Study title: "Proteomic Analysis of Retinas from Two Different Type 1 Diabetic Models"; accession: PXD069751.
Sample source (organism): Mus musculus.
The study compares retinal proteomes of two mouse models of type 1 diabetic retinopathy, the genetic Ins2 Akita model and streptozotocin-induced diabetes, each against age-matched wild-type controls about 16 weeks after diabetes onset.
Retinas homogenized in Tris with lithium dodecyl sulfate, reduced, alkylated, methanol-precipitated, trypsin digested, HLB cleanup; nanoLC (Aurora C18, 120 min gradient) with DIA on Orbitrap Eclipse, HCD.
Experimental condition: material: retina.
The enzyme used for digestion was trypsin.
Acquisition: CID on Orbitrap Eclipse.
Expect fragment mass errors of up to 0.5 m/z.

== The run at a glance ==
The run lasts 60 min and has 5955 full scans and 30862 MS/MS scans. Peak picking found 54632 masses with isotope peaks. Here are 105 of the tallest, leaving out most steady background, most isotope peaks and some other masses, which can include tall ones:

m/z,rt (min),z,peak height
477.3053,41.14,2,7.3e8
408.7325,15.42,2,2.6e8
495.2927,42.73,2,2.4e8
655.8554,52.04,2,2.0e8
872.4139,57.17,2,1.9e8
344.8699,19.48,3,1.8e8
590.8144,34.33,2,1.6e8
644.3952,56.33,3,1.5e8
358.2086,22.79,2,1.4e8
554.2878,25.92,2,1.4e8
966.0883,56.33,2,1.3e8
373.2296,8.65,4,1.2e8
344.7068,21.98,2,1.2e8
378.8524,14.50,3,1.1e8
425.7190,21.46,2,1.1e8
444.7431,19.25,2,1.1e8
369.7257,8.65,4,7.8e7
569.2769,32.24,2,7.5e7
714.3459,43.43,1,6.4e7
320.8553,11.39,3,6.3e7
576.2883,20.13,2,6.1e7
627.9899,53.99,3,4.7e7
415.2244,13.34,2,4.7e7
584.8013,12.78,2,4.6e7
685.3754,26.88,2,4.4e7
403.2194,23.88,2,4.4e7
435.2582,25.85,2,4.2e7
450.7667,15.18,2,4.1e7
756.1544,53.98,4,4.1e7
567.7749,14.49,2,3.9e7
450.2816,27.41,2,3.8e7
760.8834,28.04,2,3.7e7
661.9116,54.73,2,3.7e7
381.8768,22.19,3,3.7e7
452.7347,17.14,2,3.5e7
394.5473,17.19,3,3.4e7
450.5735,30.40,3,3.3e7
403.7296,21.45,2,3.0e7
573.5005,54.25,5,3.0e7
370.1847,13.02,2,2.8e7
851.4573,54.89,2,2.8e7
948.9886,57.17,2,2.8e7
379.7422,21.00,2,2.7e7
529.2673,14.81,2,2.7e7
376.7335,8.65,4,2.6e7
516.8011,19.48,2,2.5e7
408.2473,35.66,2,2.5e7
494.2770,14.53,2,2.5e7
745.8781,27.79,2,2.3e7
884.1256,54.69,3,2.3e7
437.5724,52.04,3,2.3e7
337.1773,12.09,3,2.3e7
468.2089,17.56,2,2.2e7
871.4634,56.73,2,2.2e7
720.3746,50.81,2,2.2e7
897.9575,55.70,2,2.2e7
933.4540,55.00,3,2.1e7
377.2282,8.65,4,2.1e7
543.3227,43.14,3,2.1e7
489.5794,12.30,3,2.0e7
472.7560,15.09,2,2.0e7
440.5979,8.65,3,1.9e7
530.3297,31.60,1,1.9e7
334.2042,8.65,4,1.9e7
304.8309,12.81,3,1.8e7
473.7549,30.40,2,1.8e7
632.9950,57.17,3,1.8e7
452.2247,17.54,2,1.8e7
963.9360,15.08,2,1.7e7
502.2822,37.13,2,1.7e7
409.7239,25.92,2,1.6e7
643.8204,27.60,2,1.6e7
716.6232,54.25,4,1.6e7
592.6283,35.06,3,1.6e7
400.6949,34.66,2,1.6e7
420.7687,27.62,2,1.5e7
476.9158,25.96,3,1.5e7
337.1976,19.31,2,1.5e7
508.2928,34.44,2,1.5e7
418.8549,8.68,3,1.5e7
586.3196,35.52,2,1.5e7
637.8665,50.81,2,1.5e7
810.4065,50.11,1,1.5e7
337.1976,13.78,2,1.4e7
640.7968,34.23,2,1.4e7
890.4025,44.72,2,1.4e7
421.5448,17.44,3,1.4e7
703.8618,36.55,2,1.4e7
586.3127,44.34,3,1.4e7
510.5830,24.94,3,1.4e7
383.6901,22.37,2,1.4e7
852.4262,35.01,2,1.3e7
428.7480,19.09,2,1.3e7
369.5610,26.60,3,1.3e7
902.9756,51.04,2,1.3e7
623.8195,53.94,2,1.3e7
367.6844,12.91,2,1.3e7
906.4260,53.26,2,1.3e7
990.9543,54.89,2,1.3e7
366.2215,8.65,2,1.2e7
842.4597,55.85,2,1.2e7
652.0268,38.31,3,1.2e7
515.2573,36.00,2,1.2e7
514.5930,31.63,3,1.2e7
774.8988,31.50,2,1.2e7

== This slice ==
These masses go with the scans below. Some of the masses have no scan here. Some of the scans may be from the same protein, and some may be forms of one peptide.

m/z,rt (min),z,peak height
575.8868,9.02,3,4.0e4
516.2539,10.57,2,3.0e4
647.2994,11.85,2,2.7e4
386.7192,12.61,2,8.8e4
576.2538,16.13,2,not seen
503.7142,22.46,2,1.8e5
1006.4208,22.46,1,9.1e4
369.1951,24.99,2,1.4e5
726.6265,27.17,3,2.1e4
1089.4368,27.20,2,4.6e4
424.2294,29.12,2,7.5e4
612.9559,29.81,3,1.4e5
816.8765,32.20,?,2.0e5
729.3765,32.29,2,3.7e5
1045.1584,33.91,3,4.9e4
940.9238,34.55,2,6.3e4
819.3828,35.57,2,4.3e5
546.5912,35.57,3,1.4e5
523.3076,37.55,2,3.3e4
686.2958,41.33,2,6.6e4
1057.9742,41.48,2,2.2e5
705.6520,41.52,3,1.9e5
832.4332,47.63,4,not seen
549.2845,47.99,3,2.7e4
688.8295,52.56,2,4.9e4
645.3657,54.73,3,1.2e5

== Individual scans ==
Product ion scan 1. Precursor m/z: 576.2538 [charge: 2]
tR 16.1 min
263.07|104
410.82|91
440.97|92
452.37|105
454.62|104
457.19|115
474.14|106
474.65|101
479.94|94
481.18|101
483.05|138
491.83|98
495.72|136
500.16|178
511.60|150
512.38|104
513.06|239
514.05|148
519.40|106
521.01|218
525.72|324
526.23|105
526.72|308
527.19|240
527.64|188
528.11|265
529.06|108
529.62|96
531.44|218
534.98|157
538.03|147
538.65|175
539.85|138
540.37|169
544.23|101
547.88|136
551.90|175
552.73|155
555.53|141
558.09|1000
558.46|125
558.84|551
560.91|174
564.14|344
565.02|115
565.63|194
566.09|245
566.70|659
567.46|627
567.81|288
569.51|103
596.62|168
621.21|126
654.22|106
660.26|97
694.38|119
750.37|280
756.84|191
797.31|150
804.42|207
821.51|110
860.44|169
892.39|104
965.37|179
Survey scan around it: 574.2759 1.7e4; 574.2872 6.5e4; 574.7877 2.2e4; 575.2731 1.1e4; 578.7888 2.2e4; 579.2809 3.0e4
First choice: VSSGAEEMADR
Probability: 0.99
Peak assignments: 621.21 y5, 750.37 y6, 821.51 y7, 965.37 y9, 660.26 b7

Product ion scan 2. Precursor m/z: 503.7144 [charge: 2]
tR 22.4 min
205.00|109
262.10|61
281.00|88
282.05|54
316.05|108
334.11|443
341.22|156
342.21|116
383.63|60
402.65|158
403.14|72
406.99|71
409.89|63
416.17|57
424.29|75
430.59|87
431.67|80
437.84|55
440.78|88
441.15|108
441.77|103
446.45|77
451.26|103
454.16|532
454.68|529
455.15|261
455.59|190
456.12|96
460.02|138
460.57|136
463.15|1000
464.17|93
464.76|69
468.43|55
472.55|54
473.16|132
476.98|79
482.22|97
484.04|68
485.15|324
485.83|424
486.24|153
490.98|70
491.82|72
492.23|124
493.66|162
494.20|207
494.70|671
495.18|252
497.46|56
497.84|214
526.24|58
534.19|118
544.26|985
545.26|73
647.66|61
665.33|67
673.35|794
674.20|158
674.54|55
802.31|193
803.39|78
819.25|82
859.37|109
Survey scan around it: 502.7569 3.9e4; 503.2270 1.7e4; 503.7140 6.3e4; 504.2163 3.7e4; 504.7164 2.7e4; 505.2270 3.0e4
First choice: ETELAEEGE
Probability: 0.99
Peak assignments: 205.00 y2, 334.11 y3, 463.15 y4, 534.19 y5, 473.16 b4, 544.26 b5, 673.35 b6, 802.31 b7, 859.37 b8, 316.05 y3-H2O, 526.24 b5-H2O, 494.70 precursor-H2O^2, 464.17 y4 13C, 545.26 b5 13C, 674.20 b6 13C, 803.39 b7 13C

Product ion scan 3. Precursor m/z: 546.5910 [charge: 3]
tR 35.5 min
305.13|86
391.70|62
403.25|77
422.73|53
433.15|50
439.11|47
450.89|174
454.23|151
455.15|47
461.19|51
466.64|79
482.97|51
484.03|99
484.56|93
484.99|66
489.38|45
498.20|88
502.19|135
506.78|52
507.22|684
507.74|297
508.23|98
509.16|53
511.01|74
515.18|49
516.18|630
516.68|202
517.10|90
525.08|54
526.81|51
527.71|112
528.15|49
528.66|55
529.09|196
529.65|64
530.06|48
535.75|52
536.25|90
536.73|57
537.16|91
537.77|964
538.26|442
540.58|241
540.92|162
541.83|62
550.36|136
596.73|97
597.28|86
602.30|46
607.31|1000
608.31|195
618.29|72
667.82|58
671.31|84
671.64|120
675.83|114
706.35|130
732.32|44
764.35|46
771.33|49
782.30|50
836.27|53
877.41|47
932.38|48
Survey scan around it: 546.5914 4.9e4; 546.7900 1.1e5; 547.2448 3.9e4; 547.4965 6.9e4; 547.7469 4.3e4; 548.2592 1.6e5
First choice: IENNMDQSVGFVER
Probability: 0.90
Peak assignments: 403.25 y3, 550.36 y4, 607.31 y5, 706.35 y6, 461.19 y8^2, 602.30 b5, 932.38 b8, 516.18 b9^2, 618.29 b11^2, 667.82 b12^2, 454.23 b4-NH3, 507.22 b9-H2O^2, 540.92 precursor-H2O^3, 455.15 b4-NH3 13C, 608.31 y5 13C

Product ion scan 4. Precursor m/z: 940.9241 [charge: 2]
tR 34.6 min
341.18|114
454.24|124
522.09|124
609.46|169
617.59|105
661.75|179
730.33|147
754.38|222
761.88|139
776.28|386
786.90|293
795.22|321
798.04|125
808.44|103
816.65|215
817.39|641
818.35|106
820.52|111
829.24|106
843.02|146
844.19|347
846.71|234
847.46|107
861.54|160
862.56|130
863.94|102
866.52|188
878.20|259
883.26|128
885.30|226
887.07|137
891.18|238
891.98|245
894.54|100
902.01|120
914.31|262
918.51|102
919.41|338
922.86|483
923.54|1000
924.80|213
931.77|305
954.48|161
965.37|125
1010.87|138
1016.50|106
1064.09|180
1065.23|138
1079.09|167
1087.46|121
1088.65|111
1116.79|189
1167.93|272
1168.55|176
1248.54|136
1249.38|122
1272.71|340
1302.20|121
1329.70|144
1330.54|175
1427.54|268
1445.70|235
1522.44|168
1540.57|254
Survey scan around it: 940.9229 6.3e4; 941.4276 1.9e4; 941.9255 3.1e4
First choice: YEGSGDGGAAAQSLYIANH
Probability: 0.99
Peak assignments: 341.18 y3, 454.24 y4, 730.33 y6, 817.39 y7, 1016.50 y9, 1087.46 y10, 1272.71 y13, 795.22 y17^2, 1427.54 b15, 1540.57 b16, 776.28 b9-H2O, 931.77 precursor-H2O^2, 818.35 y7 13C

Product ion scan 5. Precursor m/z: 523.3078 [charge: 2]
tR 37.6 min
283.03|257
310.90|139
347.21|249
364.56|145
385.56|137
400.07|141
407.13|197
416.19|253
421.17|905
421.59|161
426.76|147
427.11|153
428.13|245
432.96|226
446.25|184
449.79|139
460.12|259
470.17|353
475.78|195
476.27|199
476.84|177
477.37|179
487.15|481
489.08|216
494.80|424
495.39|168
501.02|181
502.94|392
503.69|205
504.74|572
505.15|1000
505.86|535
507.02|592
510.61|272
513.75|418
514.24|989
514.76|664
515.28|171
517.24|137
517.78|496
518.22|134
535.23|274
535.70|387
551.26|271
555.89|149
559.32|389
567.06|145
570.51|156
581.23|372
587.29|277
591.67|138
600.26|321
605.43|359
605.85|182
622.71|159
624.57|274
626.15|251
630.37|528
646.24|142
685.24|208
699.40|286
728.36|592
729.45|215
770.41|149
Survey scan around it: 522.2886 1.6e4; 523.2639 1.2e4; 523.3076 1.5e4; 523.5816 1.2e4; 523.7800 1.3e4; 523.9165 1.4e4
First choice: GGMAVALVVTK
Probability: 0.99
Peak assignments: 347.21 y3, 446.25 y4, 559.32 y5, 630.37 y6, 729.45 y7, 494.80 y10^2, 416.19 b5, 487.15 b6, 600.26 b7, 699.40 b8, 514.24 precursor-H2O^2

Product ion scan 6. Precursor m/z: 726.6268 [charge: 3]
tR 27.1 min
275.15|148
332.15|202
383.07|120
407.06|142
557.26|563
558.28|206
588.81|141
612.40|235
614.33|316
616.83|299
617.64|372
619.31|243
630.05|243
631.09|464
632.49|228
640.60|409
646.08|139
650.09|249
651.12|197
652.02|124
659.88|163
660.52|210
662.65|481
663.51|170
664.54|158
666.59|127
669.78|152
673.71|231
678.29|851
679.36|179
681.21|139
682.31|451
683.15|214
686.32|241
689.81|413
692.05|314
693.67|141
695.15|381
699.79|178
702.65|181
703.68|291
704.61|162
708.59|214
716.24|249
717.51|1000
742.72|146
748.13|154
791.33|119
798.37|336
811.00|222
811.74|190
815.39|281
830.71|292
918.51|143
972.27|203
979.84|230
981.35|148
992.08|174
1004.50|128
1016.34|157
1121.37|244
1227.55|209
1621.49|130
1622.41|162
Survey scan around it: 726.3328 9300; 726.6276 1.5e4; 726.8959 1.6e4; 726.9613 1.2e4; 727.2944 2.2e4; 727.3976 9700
First choice: EEQEECDEELEEEPGQGAK
Probability: 0.90
Peak assignments: 275.15 y3, 557.26 y6, 686.32 y7, 815.39 y8, 716.24 y13^2, 748.13 b6, 1121.37 b9, 617.64 b10^2, 682.31 b11^2, 1621.49 b13, 811.74 b13^2, 981.35 b17^2, 798.37 y8-NH3, 558.28 y6 13C, 1622.41 b13 13C

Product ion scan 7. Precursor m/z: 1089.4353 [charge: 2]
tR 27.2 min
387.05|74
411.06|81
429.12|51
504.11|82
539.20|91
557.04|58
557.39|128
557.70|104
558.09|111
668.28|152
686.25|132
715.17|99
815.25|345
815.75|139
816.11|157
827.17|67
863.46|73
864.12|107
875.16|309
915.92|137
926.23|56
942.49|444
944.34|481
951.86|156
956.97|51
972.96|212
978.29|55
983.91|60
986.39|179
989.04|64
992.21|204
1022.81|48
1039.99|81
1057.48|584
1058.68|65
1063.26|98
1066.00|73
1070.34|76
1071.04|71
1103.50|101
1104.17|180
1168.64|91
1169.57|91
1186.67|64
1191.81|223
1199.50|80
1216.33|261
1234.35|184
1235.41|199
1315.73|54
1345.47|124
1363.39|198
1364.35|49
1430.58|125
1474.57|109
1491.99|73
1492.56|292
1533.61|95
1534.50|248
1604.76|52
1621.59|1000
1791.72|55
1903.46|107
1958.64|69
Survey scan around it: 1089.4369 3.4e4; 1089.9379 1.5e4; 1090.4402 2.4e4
Same neutral mass as scan 6, at another charge and at about the same time. Recurring here: that scan's b13, y6, y7 and y8.
First choice: EEQEECDEELEEEPGQGAK
Probability: 0.99
Peak assignments: 557.39 y6, 686.25 y7, 815.25 y8, 944.34 y9, 1057.48 y10, 1186.67 y11, 1315.73 y12, 1430.58 y13, 1533.61 y14, 1791.72 y16, 387.05 b3, 992.21 b8, 1234.35 b10, 1363.39 b11, 1492.56 b12, 1621.59 b13, 539.20 y6-H2O, 668.28 y7-H2O, 926.23 y9-H2O, 1104.17 b9-NH3, 1216.33 b10-H2O, 1345.47 b11-H2O, 1058.68 y10 13C, 1364.35 b11 13C

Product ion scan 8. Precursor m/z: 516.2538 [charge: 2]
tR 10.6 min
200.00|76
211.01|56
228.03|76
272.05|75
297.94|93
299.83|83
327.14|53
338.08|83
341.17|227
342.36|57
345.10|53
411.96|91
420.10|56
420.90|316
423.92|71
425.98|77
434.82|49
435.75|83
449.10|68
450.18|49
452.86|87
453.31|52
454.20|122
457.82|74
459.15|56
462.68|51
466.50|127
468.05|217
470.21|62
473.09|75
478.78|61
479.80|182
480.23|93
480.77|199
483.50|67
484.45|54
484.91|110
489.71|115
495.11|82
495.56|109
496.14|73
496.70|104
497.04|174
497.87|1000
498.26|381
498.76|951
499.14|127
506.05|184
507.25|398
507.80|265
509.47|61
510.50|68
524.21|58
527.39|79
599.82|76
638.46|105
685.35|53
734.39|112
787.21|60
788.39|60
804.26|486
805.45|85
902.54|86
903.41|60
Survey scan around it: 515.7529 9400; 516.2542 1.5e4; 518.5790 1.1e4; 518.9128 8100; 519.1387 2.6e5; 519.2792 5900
First choice: VQDNTETPK
Probability: 0.65
Also possible: something unlisted (0.35)
Peak assignments: 804.26 y7, 228.03 b2, 327.14 y3-H2O, 211.01 b2-NH3, 200.00 a2, 507.25 precursor-H2O^2, 805.45 y7 13C

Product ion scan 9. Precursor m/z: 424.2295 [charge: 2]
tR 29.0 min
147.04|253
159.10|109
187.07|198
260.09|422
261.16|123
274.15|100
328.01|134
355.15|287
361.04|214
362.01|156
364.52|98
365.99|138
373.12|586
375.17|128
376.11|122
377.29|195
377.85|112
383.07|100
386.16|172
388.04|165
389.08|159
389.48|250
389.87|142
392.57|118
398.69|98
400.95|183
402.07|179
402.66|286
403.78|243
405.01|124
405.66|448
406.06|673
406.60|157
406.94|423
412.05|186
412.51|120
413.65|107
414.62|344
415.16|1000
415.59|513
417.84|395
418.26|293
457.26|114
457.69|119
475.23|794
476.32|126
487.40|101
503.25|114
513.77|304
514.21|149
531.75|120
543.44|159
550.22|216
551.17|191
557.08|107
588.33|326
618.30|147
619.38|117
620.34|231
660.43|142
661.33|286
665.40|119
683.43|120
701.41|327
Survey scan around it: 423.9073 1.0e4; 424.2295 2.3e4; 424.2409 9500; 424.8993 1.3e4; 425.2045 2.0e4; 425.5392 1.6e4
First choice: EGGESKLK
Probability: 0.90
Peak assignments: 147.04 y1, 260.09 y2, 475.23 y4, 661.33 y6, 187.07 b2, 373.12 b4, 588.33 b6, 701.41 b7, 355.15 b4-H2O, 159.10 a2, 415.16 precursor-H2O^2, 476.32 y4 13C

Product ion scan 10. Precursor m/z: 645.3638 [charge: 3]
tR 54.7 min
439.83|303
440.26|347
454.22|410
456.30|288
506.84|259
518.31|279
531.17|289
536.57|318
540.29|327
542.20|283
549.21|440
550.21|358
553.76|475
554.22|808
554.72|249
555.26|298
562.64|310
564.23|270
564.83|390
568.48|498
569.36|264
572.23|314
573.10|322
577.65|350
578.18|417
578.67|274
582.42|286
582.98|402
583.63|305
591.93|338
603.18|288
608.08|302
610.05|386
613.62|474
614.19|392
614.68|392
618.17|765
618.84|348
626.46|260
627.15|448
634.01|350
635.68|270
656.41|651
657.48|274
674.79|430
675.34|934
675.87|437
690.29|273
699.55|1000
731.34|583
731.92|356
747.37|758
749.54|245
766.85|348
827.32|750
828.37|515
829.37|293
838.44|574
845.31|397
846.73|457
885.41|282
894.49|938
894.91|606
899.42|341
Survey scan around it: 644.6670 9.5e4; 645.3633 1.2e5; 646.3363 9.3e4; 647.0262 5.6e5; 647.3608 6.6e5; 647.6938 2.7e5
First choice: INVLPLGSGAIAGN[+0.9840]PLGVDR
Probability: 0.75
Also possible: something unlisted (0.25)
Peak assignments: 656.41 y6, 899.42 y9, 506.84 y10^2, 699.55 y15^2, 440.26 b4, 518.31 b11^2, 553.76 b12^2, 582.42 b13^2, 542.20 y11^2 or y5-NH3, 657.48 y6 13C

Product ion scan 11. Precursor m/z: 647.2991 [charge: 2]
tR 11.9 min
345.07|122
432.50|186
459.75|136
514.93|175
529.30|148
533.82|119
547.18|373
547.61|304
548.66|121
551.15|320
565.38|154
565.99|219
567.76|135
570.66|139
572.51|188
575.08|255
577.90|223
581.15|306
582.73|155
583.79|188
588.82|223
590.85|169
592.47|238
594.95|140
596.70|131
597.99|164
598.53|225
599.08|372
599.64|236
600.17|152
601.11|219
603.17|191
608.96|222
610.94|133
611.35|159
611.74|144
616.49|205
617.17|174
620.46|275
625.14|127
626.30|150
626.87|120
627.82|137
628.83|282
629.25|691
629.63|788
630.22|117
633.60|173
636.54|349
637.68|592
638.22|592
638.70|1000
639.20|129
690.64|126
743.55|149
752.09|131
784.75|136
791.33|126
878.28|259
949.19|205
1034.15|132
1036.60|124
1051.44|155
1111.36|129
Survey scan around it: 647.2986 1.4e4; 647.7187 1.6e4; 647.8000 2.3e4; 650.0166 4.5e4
First choice: AEGSASNSNSELK
Probability: 0.99
Peak assignments: 791.33 y7, 878.28 y8, 1036.60 y10, 547.18 y11^2, 345.07 b4, 617.17 b7, 638.70 precursor-H2O^2

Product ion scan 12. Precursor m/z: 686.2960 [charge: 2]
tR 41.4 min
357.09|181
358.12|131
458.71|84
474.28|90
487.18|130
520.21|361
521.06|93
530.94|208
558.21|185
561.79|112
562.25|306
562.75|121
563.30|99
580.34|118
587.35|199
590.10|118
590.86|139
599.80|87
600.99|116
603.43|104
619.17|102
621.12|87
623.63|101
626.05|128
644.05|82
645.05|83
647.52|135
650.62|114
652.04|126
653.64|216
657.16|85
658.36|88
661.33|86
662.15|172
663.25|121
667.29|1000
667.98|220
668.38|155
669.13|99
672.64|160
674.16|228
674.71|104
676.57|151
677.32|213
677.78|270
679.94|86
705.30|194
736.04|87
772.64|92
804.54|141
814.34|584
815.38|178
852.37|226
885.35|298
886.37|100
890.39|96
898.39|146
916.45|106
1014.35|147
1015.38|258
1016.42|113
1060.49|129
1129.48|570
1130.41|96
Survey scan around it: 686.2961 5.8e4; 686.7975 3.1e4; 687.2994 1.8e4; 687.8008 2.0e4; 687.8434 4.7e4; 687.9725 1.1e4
First choice: LEDEAFFYHSN
Probability: 0.99
Peak assignments: 357.09 y3, 520.21 y4, 667.29 y5, 814.34 y6, 885.35 y7, 1014.35 y8, 1129.48 y9, 358.12 b3, 487.18 b4, 558.21 b5, 705.30 b6, 852.37 b7, 1015.38 b8, 521.06 y4 13C, 815.38 y6 13C, 886.37 y7 13C, 1016.42 b8 13C, 1130.41 y9 13C

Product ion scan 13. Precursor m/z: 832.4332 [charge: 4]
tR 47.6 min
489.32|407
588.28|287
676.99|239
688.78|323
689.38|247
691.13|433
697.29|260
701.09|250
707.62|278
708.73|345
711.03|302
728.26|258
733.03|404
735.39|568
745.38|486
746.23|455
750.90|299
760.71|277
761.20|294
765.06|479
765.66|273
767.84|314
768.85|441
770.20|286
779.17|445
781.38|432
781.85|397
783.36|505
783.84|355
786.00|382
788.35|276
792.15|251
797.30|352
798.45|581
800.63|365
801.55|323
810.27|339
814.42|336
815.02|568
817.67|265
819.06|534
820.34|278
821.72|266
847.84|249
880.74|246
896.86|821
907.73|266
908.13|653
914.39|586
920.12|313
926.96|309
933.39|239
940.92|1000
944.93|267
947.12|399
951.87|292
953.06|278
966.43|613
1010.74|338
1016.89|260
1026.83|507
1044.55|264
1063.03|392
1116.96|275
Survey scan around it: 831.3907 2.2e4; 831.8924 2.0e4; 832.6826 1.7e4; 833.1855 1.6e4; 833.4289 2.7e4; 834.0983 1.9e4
First choice: ITPTQQQQQIQLDAQAAQQLQYGGTVGTVGR
Probability: 0.90
Peak assignments: 489.32 y5, 588.28 y6, 689.38 y7, 966.43 y10, 767.84 y15^2, 1016.89 y20^2, 797.30 b7, 896.86 b16^2, 1116.96 b20^2, 728.26 y8-H2O

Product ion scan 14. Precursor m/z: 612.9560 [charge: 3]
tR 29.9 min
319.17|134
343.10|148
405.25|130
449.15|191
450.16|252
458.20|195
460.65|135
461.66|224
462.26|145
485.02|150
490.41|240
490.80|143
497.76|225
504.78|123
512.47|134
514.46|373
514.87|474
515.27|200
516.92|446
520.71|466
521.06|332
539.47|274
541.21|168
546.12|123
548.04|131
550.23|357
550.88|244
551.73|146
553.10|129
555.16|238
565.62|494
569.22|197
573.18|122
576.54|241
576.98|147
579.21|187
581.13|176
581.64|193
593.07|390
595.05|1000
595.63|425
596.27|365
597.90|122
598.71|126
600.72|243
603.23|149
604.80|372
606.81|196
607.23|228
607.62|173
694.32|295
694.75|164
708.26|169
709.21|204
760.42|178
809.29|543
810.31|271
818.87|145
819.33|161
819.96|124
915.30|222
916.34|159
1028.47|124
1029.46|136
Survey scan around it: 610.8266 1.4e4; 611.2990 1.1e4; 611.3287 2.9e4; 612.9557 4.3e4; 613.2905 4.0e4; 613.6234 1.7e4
First choice: AEVGKDESVITEEMN[+0.9840]GK
Probability: 0.90
Peak assignments: 319.17 y3, 450.16 y4, 579.21 y5, 708.26 y6, 809.29 y7, 461.66 y8^2, 818.87 y15^2, 915.30 b9, 458.20 b9^2, 1028.47 b10, 514.87 b10^2, 565.62 b11^2, 694.32 b13^2, 607.23 precursor-H2O^3, 810.31 y7 13C, 916.34 b9 13C

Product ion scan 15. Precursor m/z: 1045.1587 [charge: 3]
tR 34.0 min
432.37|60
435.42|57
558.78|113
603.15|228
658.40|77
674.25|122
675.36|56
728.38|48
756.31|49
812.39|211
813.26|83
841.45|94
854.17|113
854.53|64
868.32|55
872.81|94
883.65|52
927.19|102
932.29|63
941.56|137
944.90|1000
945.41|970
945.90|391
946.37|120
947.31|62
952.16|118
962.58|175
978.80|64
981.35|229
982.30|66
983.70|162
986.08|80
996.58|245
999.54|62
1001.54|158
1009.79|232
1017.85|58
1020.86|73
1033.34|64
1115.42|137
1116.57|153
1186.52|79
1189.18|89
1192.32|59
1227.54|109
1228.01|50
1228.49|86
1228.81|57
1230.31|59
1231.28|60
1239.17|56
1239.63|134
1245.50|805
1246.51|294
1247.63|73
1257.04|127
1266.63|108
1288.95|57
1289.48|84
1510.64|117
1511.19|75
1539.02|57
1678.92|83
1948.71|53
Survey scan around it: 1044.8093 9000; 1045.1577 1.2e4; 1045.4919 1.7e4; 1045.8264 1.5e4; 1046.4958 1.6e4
First choice: STAPEATVEC[+57.0215]AQPPAPAPATAPATATAPEDDK
Probability: 0.90
Peak assignments: 603.15 y5, 674.25 y6, 1115.42 y11, 1186.52 y12, 728.38 y15^2, 812.39 y17^2, 944.90 y20^2, 1189.18 y24^2, 1289.48 y26^2, 658.40 b7, 1245.50 b12, 1510.64 b15, 1009.79 b21^2, 868.32 b9-H2O, 1227.54 b12-H2O, 1257.04 b27-H2O^2, 675.36 y6 13C, 1246.51 b12 13C

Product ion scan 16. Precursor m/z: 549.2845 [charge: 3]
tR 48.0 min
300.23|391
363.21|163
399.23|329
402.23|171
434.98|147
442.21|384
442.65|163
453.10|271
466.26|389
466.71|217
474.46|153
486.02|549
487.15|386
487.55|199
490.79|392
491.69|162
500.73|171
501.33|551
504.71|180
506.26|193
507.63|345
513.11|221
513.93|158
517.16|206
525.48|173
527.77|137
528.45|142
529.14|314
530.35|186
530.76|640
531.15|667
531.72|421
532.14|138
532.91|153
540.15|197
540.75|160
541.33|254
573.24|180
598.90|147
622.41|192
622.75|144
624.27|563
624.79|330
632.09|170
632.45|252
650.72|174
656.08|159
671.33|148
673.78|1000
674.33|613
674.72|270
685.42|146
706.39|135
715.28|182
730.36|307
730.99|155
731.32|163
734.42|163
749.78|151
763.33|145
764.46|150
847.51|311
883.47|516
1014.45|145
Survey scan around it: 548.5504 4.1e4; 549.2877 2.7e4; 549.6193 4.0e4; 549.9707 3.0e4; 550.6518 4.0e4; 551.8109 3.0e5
First choice: DAIVSTQPAMMVNLR
Probability: 0.99
Peak assignments: 402.23 y3, 501.33 y4, 632.45 y5, 763.33 y6, 466.26 y8^2, 530.76 y9^2, 624.27 y11^2, 673.78 y12^2, 730.36 y13^2, 300.23 b3, 399.23 b4, 715.28 b7, 883.47 b9, 442.21 b9^2, 1014.45 b10, 507.63 b10^2, 573.24 b11^2, 622.75 b12^2

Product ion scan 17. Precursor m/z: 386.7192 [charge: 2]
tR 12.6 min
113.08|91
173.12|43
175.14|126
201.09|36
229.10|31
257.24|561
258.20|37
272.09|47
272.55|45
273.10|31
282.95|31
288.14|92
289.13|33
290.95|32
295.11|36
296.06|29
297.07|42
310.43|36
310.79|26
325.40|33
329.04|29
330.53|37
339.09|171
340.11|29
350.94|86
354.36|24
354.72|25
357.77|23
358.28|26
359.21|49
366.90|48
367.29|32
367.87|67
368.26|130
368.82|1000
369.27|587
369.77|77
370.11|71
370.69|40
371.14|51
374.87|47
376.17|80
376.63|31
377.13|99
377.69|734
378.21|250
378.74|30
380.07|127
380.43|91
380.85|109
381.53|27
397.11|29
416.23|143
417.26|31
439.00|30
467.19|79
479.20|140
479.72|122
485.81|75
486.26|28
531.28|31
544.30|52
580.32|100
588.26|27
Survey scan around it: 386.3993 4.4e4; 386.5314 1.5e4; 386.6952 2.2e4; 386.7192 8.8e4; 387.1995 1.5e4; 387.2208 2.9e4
First choice: PGSATAIR
Probability: 0.65
Also possible: something unlisted (0.35)
Peak assignments: 175.14 y1, 288.14 y2, 359.21 y3, 531.28 y5, 257.24 y5-H2O^2, 295.11 b4-H2O, 467.19 b6-H2O, 580.32 b7-H2O, 377.69 precursor-H2O^2

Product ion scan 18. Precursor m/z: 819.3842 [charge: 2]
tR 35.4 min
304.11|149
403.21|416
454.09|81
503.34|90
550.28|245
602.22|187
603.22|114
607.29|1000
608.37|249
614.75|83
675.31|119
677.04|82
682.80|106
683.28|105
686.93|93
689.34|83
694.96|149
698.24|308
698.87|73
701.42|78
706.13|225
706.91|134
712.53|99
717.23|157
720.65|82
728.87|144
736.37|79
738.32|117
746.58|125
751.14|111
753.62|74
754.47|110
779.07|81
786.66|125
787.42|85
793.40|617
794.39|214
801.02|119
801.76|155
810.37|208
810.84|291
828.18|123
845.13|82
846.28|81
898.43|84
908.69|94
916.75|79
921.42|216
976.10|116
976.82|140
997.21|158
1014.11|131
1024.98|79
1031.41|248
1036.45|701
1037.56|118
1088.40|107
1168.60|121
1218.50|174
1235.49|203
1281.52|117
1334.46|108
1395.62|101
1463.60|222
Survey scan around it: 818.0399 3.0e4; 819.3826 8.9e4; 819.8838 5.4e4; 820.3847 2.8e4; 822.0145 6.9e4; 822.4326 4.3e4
Same neutral mass as scan 3, at another charge and at about the same time. Recurring here: that scan's b5, y3, y4 and y5.
First choice: IENNMDQSVGFVER
Probability: 0.99
Peak assignments: 304.11 y2, 403.21 y3, 550.28 y4, 607.29 y5, 793.40 y7, 921.42 y8, 1036.45 y9, 1281.52 y11, 1395.62 y12, 698.24 y12^2, 602.22 b5, 717.23 b6, 1031.41 b9, 1088.40 b10, 1235.49 b11, 1334.46 b12, 1463.60 b13, 753.62 y13-H2O^2, 454.09 b4-NH3, 828.18 b7-NH3, 1218.50 b11-NH3, 810.37 precursor-H2O^2, 608.37 y5 13C, 794.39 y7 13C, 1037.56 y9 13C

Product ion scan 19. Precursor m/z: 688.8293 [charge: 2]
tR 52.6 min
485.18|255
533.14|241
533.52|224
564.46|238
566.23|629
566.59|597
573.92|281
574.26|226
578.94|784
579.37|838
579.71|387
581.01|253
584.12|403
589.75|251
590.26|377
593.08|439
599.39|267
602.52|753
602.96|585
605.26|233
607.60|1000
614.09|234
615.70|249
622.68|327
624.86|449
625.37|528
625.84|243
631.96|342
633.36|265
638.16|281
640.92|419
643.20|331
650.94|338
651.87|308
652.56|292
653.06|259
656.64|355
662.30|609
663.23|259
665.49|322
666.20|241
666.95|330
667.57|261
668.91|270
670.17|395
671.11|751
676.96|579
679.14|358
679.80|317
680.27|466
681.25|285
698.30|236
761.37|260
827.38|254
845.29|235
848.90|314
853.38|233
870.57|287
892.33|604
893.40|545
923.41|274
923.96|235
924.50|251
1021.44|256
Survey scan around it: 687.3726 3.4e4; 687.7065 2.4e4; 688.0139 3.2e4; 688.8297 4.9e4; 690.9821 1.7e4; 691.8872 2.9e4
First choice: AGLNEMVEYITH
Probability: 0.85
Also possible: something unlisted (0.15)
Peak assignments: 533.14 y4, 662.30 y5, 761.37 y6, 892.33 y7, 1021.44 y8, 624.86 y10^2, 485.18 b5, 698.30 b7-NH3, 827.38 b8-NH3, 680.27 precursor-H2O^2, 663.23 y5 13C

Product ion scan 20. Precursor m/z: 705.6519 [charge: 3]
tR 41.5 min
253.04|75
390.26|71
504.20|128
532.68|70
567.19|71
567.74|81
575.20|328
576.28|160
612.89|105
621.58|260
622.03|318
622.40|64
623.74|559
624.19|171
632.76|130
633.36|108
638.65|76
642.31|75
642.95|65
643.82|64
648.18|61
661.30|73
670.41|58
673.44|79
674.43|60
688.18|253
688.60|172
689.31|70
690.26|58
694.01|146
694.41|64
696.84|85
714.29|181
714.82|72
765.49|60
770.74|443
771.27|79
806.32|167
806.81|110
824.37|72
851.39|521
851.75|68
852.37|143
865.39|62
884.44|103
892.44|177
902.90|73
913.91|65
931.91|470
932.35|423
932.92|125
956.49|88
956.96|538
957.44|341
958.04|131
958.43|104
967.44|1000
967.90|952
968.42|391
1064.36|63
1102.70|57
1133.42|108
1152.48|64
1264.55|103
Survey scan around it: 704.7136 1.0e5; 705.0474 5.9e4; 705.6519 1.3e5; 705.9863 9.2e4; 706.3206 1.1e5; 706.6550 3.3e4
First choice: YEGSGDGGAAAQSLYIANHAY
Probability: 0.99
Peak assignments: 253.04 y2, 390.26 y3, 504.20 y4, 575.20 y5, 851.39 y7, 661.30 y12^2, 696.84 y13^2, 865.39 b10, 1064.36 b12, 532.68 b12^2, 1264.55 b14, 632.76 b14^2, 714.29 b15^2, 770.74 b16^2, 806.32 b17^2, 931.91 b19^2, 967.44 b20^2, 670.41 y6-H2O, 902.90 y19-H2O^2, 648.18 b7-H2O, 1133.42 b13-H2O, 567.19 b13-H2O^2, 623.74 b14-H2O^2

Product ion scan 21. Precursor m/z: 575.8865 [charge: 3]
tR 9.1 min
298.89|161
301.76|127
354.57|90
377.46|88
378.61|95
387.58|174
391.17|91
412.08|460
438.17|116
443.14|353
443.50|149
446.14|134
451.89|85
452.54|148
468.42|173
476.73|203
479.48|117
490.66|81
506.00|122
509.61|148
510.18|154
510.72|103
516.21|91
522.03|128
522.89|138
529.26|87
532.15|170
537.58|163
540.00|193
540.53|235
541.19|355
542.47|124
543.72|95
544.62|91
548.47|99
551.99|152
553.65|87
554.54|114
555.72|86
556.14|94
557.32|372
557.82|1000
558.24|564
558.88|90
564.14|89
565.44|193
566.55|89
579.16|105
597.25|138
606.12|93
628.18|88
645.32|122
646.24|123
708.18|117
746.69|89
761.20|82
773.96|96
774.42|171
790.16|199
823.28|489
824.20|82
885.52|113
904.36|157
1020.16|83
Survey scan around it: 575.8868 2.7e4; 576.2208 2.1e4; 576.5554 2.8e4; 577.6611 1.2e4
First choice: KEEEEEEDEDDDSK
Probability: 0.99
Peak assignments: 579.16 y5, 708.18 y6, 823.28 y7, 412.08 y7^2, 476.73 y8^2, 541.19 y9^2, 606.12 y10^2, 516.21 b4, 645.32 b5, 774.42 b6, 452.54 b7^2, 824.20 y7 13C

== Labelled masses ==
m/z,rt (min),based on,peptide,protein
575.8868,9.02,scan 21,KEEEEEEDEDDDSK,Chd4
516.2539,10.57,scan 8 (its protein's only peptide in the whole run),VQDNTETPK (uncertain),"Chm, if the peptide is right (rests on one peptide)"
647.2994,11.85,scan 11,AEGSASNSNSELK,Kdm3b
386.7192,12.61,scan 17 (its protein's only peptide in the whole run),PGSATAIR (uncertain),"Map7, if the peptide is right (rests on one peptide)"
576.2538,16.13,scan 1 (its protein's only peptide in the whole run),VSSGAEEMADR,Xpc (rests on one peptide)
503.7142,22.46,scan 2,ETELAEEGE,Epb41l2
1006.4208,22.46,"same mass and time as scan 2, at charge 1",ETELAEEGE,Epb41l2
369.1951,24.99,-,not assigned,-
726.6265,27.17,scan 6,EEQEECDEELEEEPGQGAK,Epb41l2
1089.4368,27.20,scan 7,EEQEECDEELEEEPGQGAK,Epb41l2
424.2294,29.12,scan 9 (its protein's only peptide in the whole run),EGGESKLK,Nbeal1 (rests on one peptide)
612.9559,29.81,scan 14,AEVGKDESVITEEMN[+0.9840]GK,Epb41l2
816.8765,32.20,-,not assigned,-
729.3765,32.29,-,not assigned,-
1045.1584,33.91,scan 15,STAPEATVEC[+57.0215]AQPPAPAPATAPATATAPEDDK,Chd4
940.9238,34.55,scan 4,YEGSGDGGAAAQSLYIANH,Aldoc
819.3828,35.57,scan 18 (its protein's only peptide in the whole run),IENNMDQSVGFVER,Stx3 (or a close relative) (rests on one peptide)
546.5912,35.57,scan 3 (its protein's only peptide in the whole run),IENNMDQSVGFVER,Stx3 (or a close relative) (rests on one peptide)
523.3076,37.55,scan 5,GGMAVALVVTK,RO60
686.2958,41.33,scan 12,LEDEAFFYHSN,Thyn1
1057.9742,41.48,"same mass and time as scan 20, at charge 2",YEGSGDGGAAAQSLYIANHAY,Aldoc
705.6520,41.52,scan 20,YEGSGDGGAAAQSLYIANHAY,Aldoc
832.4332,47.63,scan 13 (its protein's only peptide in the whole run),ITPTQQQQQIQLDAQAAQQLQYGGTVGTVGR,Tollip (rests on one peptide)
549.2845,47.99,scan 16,DAIVSTQPAMMVNLR,C2cd2l
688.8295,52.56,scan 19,AGLNEMVEYITH,Ppp2r5d
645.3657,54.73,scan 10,INVLPLGSGAIAGN[+0.9840]PLGVDR (uncertain),"Asl, if the peptide is right"

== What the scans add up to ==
- Scans 2, 6, 7 and 14: 3 peptides of Band 4.1-like protein 2 (Epb41l2, O70318). These scans cover residues 679-695, 751-769 and 979-987 of its 988 residues.
- Scans 4 and 20: 2 peptides of Fructose-bisphosphate aldolase C (Aldoc, P05063). These scans cover residues 343-363 of its 363 residues.
- Scans 15 and 21: 2 peptides of Chromodomain-helicase-DNA-binding protein 4 (Chd4, Q6PDQ2). These scans cover residues 126-139 and 1578-1609 of its 1915 residues.